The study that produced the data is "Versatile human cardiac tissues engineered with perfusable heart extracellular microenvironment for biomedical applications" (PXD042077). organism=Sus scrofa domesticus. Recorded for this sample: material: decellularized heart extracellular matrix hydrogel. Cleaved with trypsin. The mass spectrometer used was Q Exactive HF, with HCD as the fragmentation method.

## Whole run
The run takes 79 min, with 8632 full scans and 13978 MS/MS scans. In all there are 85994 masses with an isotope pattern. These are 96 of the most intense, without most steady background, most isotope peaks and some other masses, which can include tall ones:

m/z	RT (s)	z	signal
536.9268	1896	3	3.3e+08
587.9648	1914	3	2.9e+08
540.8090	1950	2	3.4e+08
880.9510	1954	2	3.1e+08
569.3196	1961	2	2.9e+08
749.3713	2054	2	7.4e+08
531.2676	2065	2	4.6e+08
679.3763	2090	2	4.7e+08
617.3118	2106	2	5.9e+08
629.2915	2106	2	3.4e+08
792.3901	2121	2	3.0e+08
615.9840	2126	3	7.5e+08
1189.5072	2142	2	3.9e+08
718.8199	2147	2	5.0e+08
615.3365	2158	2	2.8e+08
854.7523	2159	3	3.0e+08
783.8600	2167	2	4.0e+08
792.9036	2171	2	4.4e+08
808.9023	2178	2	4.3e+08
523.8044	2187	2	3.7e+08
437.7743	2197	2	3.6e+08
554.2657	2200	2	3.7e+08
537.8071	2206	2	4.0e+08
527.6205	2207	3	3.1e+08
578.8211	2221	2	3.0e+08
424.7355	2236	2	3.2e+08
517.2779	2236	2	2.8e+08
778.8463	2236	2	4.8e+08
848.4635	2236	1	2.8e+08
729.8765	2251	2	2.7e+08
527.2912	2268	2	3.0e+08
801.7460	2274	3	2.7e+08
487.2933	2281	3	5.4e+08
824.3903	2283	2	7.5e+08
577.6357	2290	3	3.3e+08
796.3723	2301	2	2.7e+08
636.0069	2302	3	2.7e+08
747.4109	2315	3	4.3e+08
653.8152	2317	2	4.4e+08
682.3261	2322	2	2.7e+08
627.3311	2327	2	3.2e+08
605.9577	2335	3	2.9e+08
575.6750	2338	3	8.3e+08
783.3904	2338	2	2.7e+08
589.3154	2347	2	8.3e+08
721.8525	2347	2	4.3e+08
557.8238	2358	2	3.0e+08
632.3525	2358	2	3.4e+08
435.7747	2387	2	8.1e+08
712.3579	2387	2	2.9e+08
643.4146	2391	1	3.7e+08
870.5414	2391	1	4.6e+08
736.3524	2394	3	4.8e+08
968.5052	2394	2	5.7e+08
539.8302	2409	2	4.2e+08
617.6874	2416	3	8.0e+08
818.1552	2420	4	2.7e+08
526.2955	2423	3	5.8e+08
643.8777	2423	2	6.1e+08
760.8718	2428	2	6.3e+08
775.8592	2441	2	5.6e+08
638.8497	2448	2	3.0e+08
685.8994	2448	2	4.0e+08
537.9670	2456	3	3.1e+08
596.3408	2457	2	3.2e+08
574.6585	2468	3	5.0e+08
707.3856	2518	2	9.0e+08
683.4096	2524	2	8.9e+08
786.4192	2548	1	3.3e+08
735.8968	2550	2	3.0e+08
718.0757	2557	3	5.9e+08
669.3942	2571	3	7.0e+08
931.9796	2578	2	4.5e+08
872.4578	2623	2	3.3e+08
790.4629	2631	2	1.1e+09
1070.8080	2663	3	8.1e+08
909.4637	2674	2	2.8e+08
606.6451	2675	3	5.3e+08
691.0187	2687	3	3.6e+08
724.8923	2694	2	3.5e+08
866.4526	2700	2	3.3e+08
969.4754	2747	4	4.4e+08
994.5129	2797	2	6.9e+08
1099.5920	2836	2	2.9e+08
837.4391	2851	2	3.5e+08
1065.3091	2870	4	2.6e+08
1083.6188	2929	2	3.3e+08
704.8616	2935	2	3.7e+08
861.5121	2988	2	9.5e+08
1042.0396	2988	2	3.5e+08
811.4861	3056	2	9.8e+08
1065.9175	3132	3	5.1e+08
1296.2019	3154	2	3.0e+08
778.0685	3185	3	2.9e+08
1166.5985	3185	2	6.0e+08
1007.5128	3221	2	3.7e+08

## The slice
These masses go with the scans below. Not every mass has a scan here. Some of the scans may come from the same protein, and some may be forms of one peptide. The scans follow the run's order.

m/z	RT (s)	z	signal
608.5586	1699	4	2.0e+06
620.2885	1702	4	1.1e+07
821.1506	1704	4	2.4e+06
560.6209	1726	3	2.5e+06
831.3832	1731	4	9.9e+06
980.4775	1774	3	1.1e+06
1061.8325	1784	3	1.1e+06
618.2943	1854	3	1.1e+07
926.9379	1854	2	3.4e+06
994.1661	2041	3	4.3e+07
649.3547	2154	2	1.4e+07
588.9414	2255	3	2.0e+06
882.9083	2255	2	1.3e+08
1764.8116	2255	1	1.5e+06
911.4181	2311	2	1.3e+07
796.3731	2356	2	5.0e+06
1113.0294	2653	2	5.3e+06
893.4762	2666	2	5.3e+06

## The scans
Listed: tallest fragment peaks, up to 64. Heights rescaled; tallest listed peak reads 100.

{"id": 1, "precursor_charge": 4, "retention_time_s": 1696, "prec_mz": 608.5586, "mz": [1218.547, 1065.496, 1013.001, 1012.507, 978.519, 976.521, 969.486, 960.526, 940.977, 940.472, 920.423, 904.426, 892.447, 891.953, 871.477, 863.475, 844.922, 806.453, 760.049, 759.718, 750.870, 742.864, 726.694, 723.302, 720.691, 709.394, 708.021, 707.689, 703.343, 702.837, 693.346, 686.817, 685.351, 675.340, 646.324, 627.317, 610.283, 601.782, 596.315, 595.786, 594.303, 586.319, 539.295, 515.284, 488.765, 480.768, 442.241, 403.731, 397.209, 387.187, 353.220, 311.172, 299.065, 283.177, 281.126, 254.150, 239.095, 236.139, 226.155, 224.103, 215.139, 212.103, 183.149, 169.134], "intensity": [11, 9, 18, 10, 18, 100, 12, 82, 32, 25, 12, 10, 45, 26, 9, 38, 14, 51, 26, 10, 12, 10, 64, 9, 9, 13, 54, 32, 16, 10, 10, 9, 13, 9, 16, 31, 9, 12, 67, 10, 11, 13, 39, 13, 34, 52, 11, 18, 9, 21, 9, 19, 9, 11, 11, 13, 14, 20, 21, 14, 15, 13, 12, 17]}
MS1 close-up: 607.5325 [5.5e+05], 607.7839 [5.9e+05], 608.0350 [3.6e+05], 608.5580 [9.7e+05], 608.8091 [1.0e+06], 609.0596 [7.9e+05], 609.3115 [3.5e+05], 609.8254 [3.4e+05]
Labelled peaks: 226.155 (a3), 236.139 (b3-H2O), 254.150 (b3), 283.177 (a4), 311.172 (b4), 403.731 (y8²⁺), 442.241 (y4), 480.768 (y10²⁺), 539.295 (y5), 594.303 (y26⁴⁺), 595.786 (b14²⁺), 596.315 (y6), 627.317 (y20³⁺), 646.324 (y21³⁺), 675.340 (y22³⁺), 685.351 (y15²⁺), 707.689 (y23³⁺), 708.021 (y23³⁺+i), 709.394 (y7), 720.691 (b25³⁺), 726.694 (y24³⁺), 742.864 (y16²⁺), 759.718 (y25³⁺), 760.049 (y25³⁺+i), 806.453 (y8), 863.475 (y9), 891.953 (y19²⁺), 940.472 (y20²⁺), 940.977 (y20²⁺+i), 960.526 (y10), 1012.507 (y22²⁺), 1013.001 (y22²⁺+i)
Rank 1: GPVGPSGPP(+15.99)GKDGASGHPGPIGPP(+15.99)GPR (uncertain, 60%) / GPVGPSGPPGKDGASGHP(+15.99)GPIGPP(+15.99)GPR (outside chance, 5%)
The doubt is over which residue is modified.
Source protein: Collagen type III alpha 1 chain (COL3A1, A0A8D2BLC3), if the peptide is right

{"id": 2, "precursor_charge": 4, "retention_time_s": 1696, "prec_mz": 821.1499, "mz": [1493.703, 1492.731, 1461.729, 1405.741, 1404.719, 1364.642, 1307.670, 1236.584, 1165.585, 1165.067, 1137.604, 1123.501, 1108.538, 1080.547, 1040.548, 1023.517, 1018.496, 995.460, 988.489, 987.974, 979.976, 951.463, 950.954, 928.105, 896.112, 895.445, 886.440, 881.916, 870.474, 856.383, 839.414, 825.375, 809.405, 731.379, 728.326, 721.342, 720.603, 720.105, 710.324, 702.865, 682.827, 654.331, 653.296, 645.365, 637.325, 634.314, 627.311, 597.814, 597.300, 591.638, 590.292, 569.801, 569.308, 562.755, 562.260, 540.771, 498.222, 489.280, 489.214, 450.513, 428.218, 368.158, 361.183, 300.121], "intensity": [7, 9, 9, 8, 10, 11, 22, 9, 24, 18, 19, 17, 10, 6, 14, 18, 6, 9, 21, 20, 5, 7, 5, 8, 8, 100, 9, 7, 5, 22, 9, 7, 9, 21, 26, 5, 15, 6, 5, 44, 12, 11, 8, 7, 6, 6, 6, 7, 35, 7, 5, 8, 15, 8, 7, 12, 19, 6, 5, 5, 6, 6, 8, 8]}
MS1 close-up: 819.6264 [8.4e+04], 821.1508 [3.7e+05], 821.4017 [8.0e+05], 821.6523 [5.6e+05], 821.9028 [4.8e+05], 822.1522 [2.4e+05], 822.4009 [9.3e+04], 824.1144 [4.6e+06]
Labelled peaks: 300.121 (int(P(+15.99)GE)), 361.183 (y3), 489.280 (y4), 562.260 (b13²⁺), 569.308 (y11²⁺), 597.300 (y19³⁺), 597.814 (y12²⁺), 645.365 (y6), 654.331 (y13²⁺), 682.827 (b16²⁺), 702.865 (y14²⁺), 731.379 (y15²⁺), 809.405 (y26³⁺), 856.383 (b10), 870.474 (y8), 886.440 (y19-H2O²⁺), 895.445 (y19²⁺), 950.954 (y20-NH3²⁺), 951.463 (y20-NH3²⁺+i), 987.974 (b23²⁺), 1023.517 (y22²⁺), 1040.548 (y10), 1108.538 (y24²⁺), 1123.501 (b13), 1137.604 (y11), 1165.067 (y25²⁺), 1236.584 (b14), 1307.670 (y13), 1364.642 (b16), 1404.719 (y14), 1461.729 (y15), 1492.731 (b17)
Rank 1: GAP(+15.99)GEKGEGGPP(+15.99)GIAGQP(+15.99)GGTGPP(+15.99)GPP(+15.99)GPQGVKGER (outside chance, 35%)
Source protein: Collagen type III alpha 1 chain (COL3A1, A0A8D2BLC3), if the peptide is right

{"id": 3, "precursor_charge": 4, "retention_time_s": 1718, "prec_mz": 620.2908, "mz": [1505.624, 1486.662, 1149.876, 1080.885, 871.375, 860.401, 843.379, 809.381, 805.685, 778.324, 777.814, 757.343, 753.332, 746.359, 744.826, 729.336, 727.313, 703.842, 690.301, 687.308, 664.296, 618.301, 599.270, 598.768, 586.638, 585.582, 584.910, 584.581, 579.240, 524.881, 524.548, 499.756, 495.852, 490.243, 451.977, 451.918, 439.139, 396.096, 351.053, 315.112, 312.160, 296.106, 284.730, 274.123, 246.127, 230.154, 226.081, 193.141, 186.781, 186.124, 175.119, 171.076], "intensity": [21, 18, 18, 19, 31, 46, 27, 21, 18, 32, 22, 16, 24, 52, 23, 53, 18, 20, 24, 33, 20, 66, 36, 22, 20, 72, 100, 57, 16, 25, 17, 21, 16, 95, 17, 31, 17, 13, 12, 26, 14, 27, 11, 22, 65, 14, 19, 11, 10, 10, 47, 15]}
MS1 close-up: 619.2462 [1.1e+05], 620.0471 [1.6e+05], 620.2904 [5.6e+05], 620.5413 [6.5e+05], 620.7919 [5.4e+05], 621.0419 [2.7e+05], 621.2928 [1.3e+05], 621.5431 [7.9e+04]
Labelled peaks: 175.119 (y1), 186.124 (b1), 315.112 (int(PGC(+57.02))), 490.243 (y3), 598.768 (b10-H2O²⁺), 618.301 (y4), 729.336 (y5-NH3), 744.826 (b12-NH3²⁺), 746.359 (y5), 753.332 (b12²⁺), 778.324 (b6), 843.379 (y6-NH3), 860.401 (y6)
Rank 1: (+57.02)-KPGC(+57.02)YDNGKHYQINQQWER (outside chance, 35%)
Source protein: Fibronectin (FN1, A0A8D1VDG8), if the peptide is right

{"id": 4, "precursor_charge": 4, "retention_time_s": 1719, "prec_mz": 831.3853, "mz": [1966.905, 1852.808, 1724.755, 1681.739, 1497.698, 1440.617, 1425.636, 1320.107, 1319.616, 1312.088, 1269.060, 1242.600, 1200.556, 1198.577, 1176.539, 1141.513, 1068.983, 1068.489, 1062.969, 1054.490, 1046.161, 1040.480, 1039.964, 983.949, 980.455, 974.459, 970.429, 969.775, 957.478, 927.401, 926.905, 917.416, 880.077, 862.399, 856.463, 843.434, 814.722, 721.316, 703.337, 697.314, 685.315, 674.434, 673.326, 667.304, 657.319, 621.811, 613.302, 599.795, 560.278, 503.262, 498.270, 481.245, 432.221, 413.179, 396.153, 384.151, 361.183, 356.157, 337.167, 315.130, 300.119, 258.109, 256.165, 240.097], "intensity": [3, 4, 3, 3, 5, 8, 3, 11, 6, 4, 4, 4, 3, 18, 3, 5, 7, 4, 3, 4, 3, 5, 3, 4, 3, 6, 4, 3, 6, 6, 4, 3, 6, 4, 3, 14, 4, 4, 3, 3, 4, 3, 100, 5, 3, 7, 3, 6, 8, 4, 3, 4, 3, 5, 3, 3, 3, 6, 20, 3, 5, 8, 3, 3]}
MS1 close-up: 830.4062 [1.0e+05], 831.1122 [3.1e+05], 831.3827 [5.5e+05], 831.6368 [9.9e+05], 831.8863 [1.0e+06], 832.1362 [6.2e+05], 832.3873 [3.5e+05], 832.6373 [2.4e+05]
Labelled peaks: 240.097 (b3-H2O), 258.109 (b3), 300.119 (int(P(+15.99)GE)), 315.130 (b4), 337.167 (y7²⁺), 356.157 (int(P(+15.99)GAN)), 361.183 (y3), 384.151 (b5-H2O), 413.179 (int(P(+15.99)GANG)), 432.221 (y4), 503.262 (y5), 560.278 (y6), 599.795 (y13²⁺), 657.319 (a8), 667.304 (b8-H2O), 673.326 (y7), 685.315 (b8), 843.434 (y9), 880.077 (y28³⁺), 957.478 (y10), 974.459 (y31³⁺), 1046.161 (y34³⁺), 1062.969 (b23²⁺), 1198.577 (y13), 1269.060 (b28²⁺), 1319.616 (y28²⁺), 1320.107 (y28²⁺+i), 1497.698 (y16)
Rank 1: GEAGSP(+15.99)GIP(+15.99)GPKGEDGKDGSP(+15.99)GEP(+15.99)GANGLP(+15.99)GAAGER (outside chance, 35%)
Source protein: Collagen type III alpha 1 chain (COL3A1, A0A8D2BLC3), if the peptide is right

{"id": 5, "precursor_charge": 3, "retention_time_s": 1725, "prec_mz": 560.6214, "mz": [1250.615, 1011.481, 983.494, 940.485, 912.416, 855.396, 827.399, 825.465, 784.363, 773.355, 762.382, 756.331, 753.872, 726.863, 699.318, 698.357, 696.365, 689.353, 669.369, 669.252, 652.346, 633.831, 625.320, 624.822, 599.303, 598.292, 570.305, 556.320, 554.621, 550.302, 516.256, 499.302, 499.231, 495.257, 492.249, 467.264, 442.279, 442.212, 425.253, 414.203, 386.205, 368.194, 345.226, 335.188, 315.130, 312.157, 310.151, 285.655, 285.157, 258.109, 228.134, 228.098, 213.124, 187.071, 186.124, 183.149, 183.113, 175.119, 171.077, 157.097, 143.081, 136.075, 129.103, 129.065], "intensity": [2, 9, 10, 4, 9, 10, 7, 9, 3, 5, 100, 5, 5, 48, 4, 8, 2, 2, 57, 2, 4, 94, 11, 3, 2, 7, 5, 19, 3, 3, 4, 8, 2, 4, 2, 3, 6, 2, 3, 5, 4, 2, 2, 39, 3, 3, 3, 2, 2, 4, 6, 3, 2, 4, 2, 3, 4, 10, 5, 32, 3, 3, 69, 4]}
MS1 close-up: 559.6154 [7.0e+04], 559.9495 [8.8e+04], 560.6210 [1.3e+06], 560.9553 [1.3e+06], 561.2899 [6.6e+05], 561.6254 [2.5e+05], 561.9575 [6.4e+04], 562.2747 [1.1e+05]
Labelled peaks: 129.065 (int(AG)), 129.103 (a2), 143.081 (int(P(+15.99)G-CO)), 157.097 (b2), 171.077 (int(P(+15.99)G)), 175.119 (y1), 187.071 (int(GE)), 213.124 (int(VP(+15.99))), 228.098 (int(P(+15.99)GG)), 228.134 (b3), 258.109 (int(AGE)), 285.157 (b4), 335.188 (y7²⁺), 345.226 (y3), 386.205 (a5), 414.203 (b5), 425.253 (y4-NH3), 442.279 (y4), 495.257 (int(P(+15.99)GGPGL)), 499.302 (y5), 554.621 (precursor-H2O³⁺), 556.320 (y6), 598.292 (int(P(+15.99)GRDGV)), 624.822 (y13-H2O²⁺), 625.320 (y13-NH3²⁺), 633.831 (y13²⁺), 652.346 (y7-NH3), 669.369 (y7), 689.353 (y14-H2O²⁺), 698.357 (y14²⁺), 726.863 (y15²⁺), 753.872 (y16-NH3²⁺), 762.382 (y16²⁺), 825.465 (y9), 827.399 (a9), 855.396 (b9), 912.416 (b10), 940.485 (y10), 983.494 (a11), 1011.481 (b11)
Rank 1: GVAGEP(+15.99)GRDGVP(+15.99)GGPGLR (favoured, 70%)
Source protein: Collagen type III alpha 1 chain (COL3A1, A0A8D2BLC3), if the peptide is right

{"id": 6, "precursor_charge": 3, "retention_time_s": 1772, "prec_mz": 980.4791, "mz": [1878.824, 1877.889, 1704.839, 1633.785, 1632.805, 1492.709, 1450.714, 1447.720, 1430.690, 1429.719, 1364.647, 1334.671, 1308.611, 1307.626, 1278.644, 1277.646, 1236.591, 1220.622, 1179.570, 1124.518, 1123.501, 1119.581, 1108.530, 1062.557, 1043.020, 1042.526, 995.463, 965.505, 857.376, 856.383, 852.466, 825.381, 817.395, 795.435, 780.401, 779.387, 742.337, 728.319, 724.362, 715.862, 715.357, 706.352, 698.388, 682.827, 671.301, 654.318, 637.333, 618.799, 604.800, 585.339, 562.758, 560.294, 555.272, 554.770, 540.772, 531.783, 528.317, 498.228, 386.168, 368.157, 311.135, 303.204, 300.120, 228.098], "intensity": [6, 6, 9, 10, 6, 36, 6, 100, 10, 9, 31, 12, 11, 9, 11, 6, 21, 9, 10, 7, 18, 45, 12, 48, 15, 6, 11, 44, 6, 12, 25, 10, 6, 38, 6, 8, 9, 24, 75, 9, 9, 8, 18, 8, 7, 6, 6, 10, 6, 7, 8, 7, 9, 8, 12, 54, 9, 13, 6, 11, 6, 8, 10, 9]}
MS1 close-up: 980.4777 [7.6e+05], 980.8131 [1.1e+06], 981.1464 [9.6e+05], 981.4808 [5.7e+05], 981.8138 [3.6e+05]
Labelled peaks: 228.098 (int(P(+15.99)GG)), 300.120 (int(P(+15.99)GE)), 303.204 (y3), 386.168 (int(P(+15.99)GGTG)), 528.317 (y5), 531.783 (y11²⁺), 560.294 (y12²⁺), 585.339 (y6), 618.799 (b14²⁺), 654.318 (b15²⁺), 682.827 (b16²⁺), 698.388 (y7), 715.357 (y16-H2O²⁺), 715.862 (y16-H2O²⁺+i), 724.362 (y16²⁺), 742.337 (b8), 779.387 (y17-H2O²⁺), 795.435 (y8), 852.466 (y9), 856.383 (b10), 965.505 (y10), 1042.526 (y23²⁺), 1062.557 (y11), 1119.581 (y12), 1123.501 (b13), 1220.622 (y13), 1236.591 (b14), 1277.646 (y14), 1307.626 (b15), 1334.671 (y15), 1364.647 (b16), 1429.719 (y16-H2O), 1430.690 (y16-NH3), 1447.720 (y16), 1492.709 (b17), 1632.805 (y18), 1877.889 (b22)
Rank 1: GAP(+15.99)GEKGEGGPP(+15.99)GIAGQP(+15.99)GGTGPP(+15.99)GPP(+15.99)GPQGVK (favoured, 70%)
Source protein: Collagen type III alpha 1 chain (COL3A1, A0A8D2BLC3), if the peptide is right

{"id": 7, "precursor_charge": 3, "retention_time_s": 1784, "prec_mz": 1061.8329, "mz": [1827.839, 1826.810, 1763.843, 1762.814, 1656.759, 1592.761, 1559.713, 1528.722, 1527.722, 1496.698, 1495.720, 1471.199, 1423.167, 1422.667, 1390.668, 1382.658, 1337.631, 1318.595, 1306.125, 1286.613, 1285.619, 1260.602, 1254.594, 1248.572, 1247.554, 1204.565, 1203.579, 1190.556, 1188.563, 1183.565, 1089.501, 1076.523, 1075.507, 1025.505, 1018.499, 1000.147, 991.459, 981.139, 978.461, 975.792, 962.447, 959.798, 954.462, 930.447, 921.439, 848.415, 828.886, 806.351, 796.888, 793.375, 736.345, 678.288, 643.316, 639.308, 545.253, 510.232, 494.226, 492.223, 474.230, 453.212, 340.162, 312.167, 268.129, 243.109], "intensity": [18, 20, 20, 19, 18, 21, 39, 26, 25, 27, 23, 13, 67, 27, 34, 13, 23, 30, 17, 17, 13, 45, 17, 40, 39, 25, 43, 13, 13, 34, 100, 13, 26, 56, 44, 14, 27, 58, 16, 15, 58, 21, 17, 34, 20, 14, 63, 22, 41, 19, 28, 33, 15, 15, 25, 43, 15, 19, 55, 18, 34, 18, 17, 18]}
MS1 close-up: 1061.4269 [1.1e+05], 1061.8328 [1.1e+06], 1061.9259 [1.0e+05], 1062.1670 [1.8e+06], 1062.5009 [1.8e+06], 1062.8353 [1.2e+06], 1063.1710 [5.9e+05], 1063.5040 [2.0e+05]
Labelled peaks: 243.109 (b4), 268.129 (int(GPP(+15.99))), 312.167 (a5), 340.162 (b5), 453.212 (b6), 474.230 (y4), 492.223 (b7-H2O), 494.226 (int(PP(+15.99)GPE)), 510.232 (b7), 545.253 (y10²⁺), 678.288 (y6), 796.888 (y17-CH4SO²⁺), 806.351 (y7), 828.886 (y17²⁺), 930.447 (y20-CH4SO²⁺), 962.447 (y20²⁺), 978.461 (b12), 1025.505 (y10-CH4SO), 1089.501 (y10), 1183.565 (y12-CH4SO), 1190.556 (y11), 1203.579 (b15), 1247.554 (y12), 1260.602 (b16), 1318.595 (y13), 1337.631 (y29²⁺), 1382.658 (y15-CH4SO), 1390.668 (y31-CH4SO²⁺), 1422.667 (y31²⁺), 1423.167 (y31²⁺+i), 1471.199 (y32²⁺), 1495.720 (y16-CH4SO), 1527.722 (b19), 1528.722 (b19+i), 1559.713 (y16), 1592.761 (y17-CH4SO), 1656.759 (y17)
Rank 1: GGAGPP(+15.99)GPEGGKGPAGPP(+15.99)GPP(+15.99)GAAGTP(+15.99)GLQGM(+15.99)P(+15.99)GER (outside chance, 35%)
Source protein: Collagen type III alpha 1 chain (COL3A1, A0A8D2BLC3), if the peptide is right

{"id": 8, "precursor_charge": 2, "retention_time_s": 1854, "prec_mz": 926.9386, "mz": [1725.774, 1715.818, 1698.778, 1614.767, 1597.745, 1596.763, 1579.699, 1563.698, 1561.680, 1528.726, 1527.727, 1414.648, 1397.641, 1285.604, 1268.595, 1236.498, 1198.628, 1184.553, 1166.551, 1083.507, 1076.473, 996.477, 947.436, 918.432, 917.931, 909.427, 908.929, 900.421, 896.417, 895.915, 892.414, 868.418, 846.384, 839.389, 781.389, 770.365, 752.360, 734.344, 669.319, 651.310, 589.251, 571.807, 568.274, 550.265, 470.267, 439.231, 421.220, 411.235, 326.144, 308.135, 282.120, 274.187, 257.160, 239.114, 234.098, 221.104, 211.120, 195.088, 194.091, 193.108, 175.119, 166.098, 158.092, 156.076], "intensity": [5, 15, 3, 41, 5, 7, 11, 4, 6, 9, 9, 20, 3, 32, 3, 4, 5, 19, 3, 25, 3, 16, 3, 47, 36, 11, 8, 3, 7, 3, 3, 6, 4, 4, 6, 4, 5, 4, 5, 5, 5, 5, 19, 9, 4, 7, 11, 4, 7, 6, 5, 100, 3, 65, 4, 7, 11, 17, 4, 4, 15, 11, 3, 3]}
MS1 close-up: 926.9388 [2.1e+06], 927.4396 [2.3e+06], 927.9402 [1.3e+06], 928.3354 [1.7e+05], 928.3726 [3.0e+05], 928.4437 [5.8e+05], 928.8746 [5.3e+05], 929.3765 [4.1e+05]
Labelled peaks: 158.092 (y1-NH3), 175.119 (y1), 211.120 (a2), 221.104 (b2-H2O), 239.114 (b2), 257.160 (y2-NH3), 274.187 (y2), 308.135 (b3-H2O), 326.144 (b3), 411.235 (a4), 421.220 (b4-H2O), 439.231 (b4), 550.265 (b5-H2O), 568.274 (b5), 651.310 (b6-H2O), 669.319 (b6), 752.360 (b7-H2O), 770.365 (b7), 781.389 (y7), 839.389 (b8-H2O), 868.418 (y8), 917.931 (precursor-H2O²⁺), 918.432 (precursor-NH3²⁺), 996.477 (y10), 1083.507 (y11), 1166.551 (y12-H2O), 1184.553 (y12), 1285.604 (y13), 1414.648 (y14), 1527.727 (y15), 1528.726 (y15+i), 1561.680 (b16-H2O), 1579.699 (b16), 1596.763 (y16-H2O), 1597.745 (y16-NH3), 1614.767 (y16), 1698.778 (y17-NH3), 1715.818 (y17)
Rank 1: HTSLQ(+0.98)TTSAGSGSFTDVR (secure, 99%)
Source protein: Fibronectin (FN1, A0A8D1VDG8)

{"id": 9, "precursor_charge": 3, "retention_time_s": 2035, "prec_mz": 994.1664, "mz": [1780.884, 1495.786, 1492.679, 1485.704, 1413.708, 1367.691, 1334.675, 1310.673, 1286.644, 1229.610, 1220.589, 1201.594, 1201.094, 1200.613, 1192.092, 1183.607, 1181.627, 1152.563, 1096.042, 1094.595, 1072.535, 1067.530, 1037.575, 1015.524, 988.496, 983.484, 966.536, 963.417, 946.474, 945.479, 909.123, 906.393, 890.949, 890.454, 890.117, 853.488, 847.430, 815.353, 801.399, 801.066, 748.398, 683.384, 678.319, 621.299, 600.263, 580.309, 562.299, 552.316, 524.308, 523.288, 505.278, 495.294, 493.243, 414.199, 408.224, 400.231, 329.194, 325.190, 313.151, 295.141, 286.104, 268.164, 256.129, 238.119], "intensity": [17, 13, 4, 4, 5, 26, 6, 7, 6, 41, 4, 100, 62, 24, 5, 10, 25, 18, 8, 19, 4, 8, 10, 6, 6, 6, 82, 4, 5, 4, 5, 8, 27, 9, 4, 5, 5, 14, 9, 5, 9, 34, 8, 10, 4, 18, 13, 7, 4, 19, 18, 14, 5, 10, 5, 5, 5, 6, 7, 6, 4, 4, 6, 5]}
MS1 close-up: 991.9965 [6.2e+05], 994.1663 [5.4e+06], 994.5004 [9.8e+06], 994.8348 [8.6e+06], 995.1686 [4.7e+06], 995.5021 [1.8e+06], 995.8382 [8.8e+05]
Labelled peaks: 238.119 (b3-H2O), 256.129 (b3), 268.164 (int(GPI)), 286.104 (int(P(+15.99)GD)), 295.141 (b4-H2O), 313.151 (b4), 325.190 (int(GPIG)), 329.194 (y3), 400.231 (y4), 414.199 (int(P(+15.99)GDK)), 493.243 (int(PP(+15.99)GPAG)), 495.294 (a6), 505.278 (b6-H2O), 523.288 (b6), 552.316 (a7), 562.299 (b7-H2O), 580.309 (b7), 600.263 (int(P(+15.99)GDKGE)), 683.384 (y7), 748.398 (y16²⁺), 847.430 (b10), 853.488 (y9), 890.949 (y19²⁺), 909.123 (y30³⁺), 966.536 (y10), 983.484 (y21²⁺), 988.496 (precursor-NH3³⁺), 1015.524 (b12), 1037.575 (y11), 1067.530 (y23²⁺), 1072.535 (b13), 1094.595 (y12), 1096.042 (y24²⁺), 1152.563 (y25²⁺), 1181.627 (y13), 1192.092 (y26-H2O²⁺), 1201.094 (y26²⁺), 1201.594 (y26²⁺+i), 1220.589 (y27-H2O²⁺), 1229.610 (y27²⁺), 1310.673 (y14), 1334.675 (y29²⁺), 1367.691 (y15), 1413.708 (y31²⁺), 1485.704 (b17), 1495.786 (y16), 1780.884 (y19)
Rank 1: GPTGPIGPP(+15.99)GPAGQP(+15.99)GDKGESGAP(+15.99)GLP(+15.99)GIAGPR (favoured, 75%)
Source protein: Collagen type III alpha 1 chain (COL3A1, A0A8D2BLC3), if the peptide is right

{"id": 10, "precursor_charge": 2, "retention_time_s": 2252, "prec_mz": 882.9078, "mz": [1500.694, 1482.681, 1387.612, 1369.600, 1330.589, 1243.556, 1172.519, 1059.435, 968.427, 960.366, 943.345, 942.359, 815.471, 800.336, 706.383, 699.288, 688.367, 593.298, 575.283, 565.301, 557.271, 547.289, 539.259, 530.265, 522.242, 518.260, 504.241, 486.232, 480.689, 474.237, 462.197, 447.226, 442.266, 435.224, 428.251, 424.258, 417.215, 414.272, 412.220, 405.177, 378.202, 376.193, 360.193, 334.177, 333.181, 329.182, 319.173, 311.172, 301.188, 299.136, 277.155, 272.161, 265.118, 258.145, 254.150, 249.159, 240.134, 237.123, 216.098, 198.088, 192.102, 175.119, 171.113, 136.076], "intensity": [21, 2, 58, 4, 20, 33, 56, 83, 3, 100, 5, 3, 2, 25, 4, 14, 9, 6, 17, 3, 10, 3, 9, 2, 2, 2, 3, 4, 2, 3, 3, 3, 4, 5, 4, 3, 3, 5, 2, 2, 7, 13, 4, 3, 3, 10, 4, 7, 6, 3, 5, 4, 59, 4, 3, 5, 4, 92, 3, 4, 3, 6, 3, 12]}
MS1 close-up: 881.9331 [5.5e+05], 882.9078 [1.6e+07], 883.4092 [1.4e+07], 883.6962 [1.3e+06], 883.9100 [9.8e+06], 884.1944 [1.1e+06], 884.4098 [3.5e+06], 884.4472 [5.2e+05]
Labelled peaks: 136.076 (immonium Y), 171.113 (int(LG)), 175.119 (y1), 198.088 (int(GSA-H2O)), 216.098 (int(GSA)), 237.123 (a2), 240.134 (int(LGS-H2O)), 249.159 (int(YL-CO)), 254.150 (int(SAL-H2O)), 258.145 (int(LGS)), 265.118 (b2), 272.161 (int(SAL)), 277.155 (int(YL)), 319.173 (y3), 329.182 (int(LGSA)), 334.177 (int(YLG)), 360.193 (b3-H2O), 376.193 (y4), 378.202 (b3), 417.215 (b4-H2O), 435.224 (b4), 474.237 (int(LVC(+57.02)T)), 480.689 (y8²⁺), 504.241 (b5-H2O), 539.259 (y5), 565.301 (a6), 575.283 (b6-H2O), 593.298 (b6), 688.367 (b7-H2O), 699.288 (y6), 706.383 (b7), 800.336 (y7), 942.359 (y8-H2O), 943.345 (y8-NH3), 960.366 (y8), 1059.435 (y9), 1172.519 (y10), 1243.556 (y11), 1330.589 (y12), 1369.600 (y13-H2O), 1387.612 (y13), 1482.681 (y14-H2O), 1500.694 (y14)
Rank 1: TYLGSALVC(+57.02)TC(+57.02)YGGSR (secure, 99%)
Source protein: Fibronectin (FN1, A0A8D1VDG8)

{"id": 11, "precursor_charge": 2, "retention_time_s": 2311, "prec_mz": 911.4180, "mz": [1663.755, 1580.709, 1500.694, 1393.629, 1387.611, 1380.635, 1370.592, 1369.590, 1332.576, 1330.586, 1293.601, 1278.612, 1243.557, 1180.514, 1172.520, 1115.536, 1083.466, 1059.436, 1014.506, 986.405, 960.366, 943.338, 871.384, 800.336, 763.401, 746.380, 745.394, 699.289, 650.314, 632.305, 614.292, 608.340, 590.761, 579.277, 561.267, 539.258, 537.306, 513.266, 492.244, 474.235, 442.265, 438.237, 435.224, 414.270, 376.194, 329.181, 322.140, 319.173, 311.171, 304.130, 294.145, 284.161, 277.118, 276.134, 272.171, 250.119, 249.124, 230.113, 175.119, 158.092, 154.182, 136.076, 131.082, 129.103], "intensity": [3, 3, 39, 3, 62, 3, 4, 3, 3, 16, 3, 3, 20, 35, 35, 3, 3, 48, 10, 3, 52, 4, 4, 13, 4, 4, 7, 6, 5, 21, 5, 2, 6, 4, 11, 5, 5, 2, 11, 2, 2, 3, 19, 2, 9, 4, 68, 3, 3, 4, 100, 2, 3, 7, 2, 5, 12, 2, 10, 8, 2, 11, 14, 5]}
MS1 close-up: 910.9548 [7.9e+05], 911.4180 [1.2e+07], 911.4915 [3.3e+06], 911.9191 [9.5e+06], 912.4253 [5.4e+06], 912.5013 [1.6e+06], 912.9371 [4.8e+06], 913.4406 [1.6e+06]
Relative to scan 10, the neutral mass is about 57.02 Da heavier. Shared peaks include scan 10's y7, y8, y9, y10, y11, y12, y13 and y14. Shifted by that mass: scan 10's b2 to 322.140, b3 to 435.224, b4 to 492.244, b6 to 650.314, b7 to 763.401.
Labelled peaks: 131.082 (a1), 136.076 (immonium Y), 158.092 (y1-NH3), 175.119 (y1), 294.145 (a2), 304.130 (b2-H2O), 319.173 (y3), 322.140 (b2), 329.181 (int(LGSA)), 376.194 (y4), 435.224 (b3), 474.235 (b4-H2O), 492.244 (b4), 539.258 (y5), 561.267 (b5-H2O), 579.277 (b5), 632.305 (b6-H2O), 650.314 (b6), 699.289 (y6), 745.394 (b7-H2O), 763.401 (b7), 800.336 (y7), 943.338 (y8-NH3), 960.366 (y8), 1059.436 (y9), 1172.520 (y10), 1243.557 (y11), 1330.586 (y12), 1369.590 (y13-H2O), 1370.592 (y13-NH3), 1387.611 (y13), 1500.694 (y14), 1663.755 (y15)
Rank 1: (+57.02)-TYLGSALVC(+57.02)TC(+57.02)YGGSR (favoured, 65%)
Source protein: Fibronectin (FN1, A0A8D1VDG8), if the peptide is right

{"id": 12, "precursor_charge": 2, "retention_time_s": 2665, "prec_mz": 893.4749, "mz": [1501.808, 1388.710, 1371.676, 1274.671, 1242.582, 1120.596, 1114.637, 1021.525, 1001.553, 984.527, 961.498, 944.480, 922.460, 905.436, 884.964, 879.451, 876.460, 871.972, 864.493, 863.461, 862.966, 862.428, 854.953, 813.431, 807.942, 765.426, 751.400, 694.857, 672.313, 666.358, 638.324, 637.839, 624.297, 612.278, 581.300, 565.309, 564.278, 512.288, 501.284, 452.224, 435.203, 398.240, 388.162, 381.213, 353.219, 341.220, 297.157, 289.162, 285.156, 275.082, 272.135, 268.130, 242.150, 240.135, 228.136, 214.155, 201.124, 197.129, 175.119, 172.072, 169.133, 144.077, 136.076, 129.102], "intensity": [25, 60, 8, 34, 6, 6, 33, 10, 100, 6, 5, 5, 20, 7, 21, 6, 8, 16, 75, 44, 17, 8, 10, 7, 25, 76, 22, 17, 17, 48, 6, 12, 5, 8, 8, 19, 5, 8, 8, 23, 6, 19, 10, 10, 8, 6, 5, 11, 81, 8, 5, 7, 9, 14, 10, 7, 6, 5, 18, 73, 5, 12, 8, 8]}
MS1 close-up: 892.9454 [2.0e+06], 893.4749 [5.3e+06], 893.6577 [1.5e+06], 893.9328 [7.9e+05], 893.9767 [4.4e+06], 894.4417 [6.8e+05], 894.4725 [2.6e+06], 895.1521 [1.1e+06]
Labelled peaks: 144.077 (a2), 172.072 (b2), 175.119 (y1), 228.136 (int(VGA)), 268.130 (b3-NH3), 285.156 (b3), 341.220 (int(LLN)), 381.213 (b4-NH3), 398.240 (b4), 512.288 (b5), 624.297 (b6-NH3), 637.839 (y11²⁺), 694.857 (y12²⁺), 751.400 (y13²⁺), 807.942 (y14²⁺), 884.964 (precursor-NH3²⁺), 944.480 (y8-NH3), 961.498 (y8), 1274.671 (y11), 1371.676 (y12-NH3), 1388.710 (y12), 1501.808 (y13)
Rank 1: NGLLNEALELMVGAWR (probable, 90%)
Source protein: Potassium voltage-gated channel subfamily D member 3 (KCND3, A0A4X1T8V9)

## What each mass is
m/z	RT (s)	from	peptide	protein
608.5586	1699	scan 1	GPVGPSGPP(+15.99)GKDGASGHPGPIGPP(+15.99)GPR (uncertain)	COL3A1, if the peptide is right
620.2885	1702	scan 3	(+57.02)-KPGC(+57.02)YDNGKHYQINQQWER (only a guess)	FN1, if the peptide is right
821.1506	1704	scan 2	GAP(+15.99)GEKGEGGPP(+15.99)GIAGQP(+15.99)GGTGPP(+15.99)GPP(+15.99)GPQGVKGER (only a guess)	COL3A1, if the peptide is right
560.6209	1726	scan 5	GVAGEP(+15.99)GRDGVP(+15.99)GGPGLR (uncertain)	COL3A1, if the peptide is right
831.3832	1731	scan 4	GEAGSP(+15.99)GIP(+15.99)GPKGEDGKDGSP(+15.99)GEP(+15.99)GANGLP(+15.99)GAAGER (only a guess)	COL3A1, if the peptide is right
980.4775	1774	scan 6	GAP(+15.99)GEKGEGGPP(+15.99)GIAGQP(+15.99)GGTGPP(+15.99)GPP(+15.99)GPQGVK (uncertain)	COL3A1, if the peptide is right
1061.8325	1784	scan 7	GGAGPP(+15.99)GPEGGKGPAGPP(+15.99)GPP(+15.99)GAAGTP(+15.99)GLQGM(+15.99)P(+15.99)GER (only a guess)	COL3A1, if the peptide is right
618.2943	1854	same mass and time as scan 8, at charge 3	HTSLQ(+0.98)TTSAGSGSFTDVR	FN1
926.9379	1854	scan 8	HTSLQ(+0.98)TTSAGSGSFTDVR	FN1
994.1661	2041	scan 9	GPTGPIGPP(+15.99)GPAGQP(+15.99)GDKGESGAP(+15.99)GLP(+15.99)GIAGPR (uncertain)	COL3A1, if the peptide is right
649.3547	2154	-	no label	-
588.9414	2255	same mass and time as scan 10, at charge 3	TYLGSALVC(+57.02)TC(+57.02)YGGSR	FN1
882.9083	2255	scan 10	TYLGSALVC(+57.02)TC(+57.02)YGGSR	FN1
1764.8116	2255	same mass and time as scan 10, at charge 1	TYLGSALVC(+57.02)TC(+57.02)YGGSR	FN1
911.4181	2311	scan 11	(+57.02)-TYLGSALVC(+57.02)TC(+57.02)YGGSR (uncertain)	FN1, if the peptide is right
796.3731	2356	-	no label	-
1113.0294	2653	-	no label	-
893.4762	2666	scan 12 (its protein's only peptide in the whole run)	NGLLNEALELMVGAWR	KCND3 (rests on one peptide)

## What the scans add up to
- Scans 8 and 10: 2 peptides of Fibronectin (FN1, A0A8D1VDG8). These scans cover residues 68-83 and 274-291 of its 2478 residues. Scans 3 and 11 may belong here too.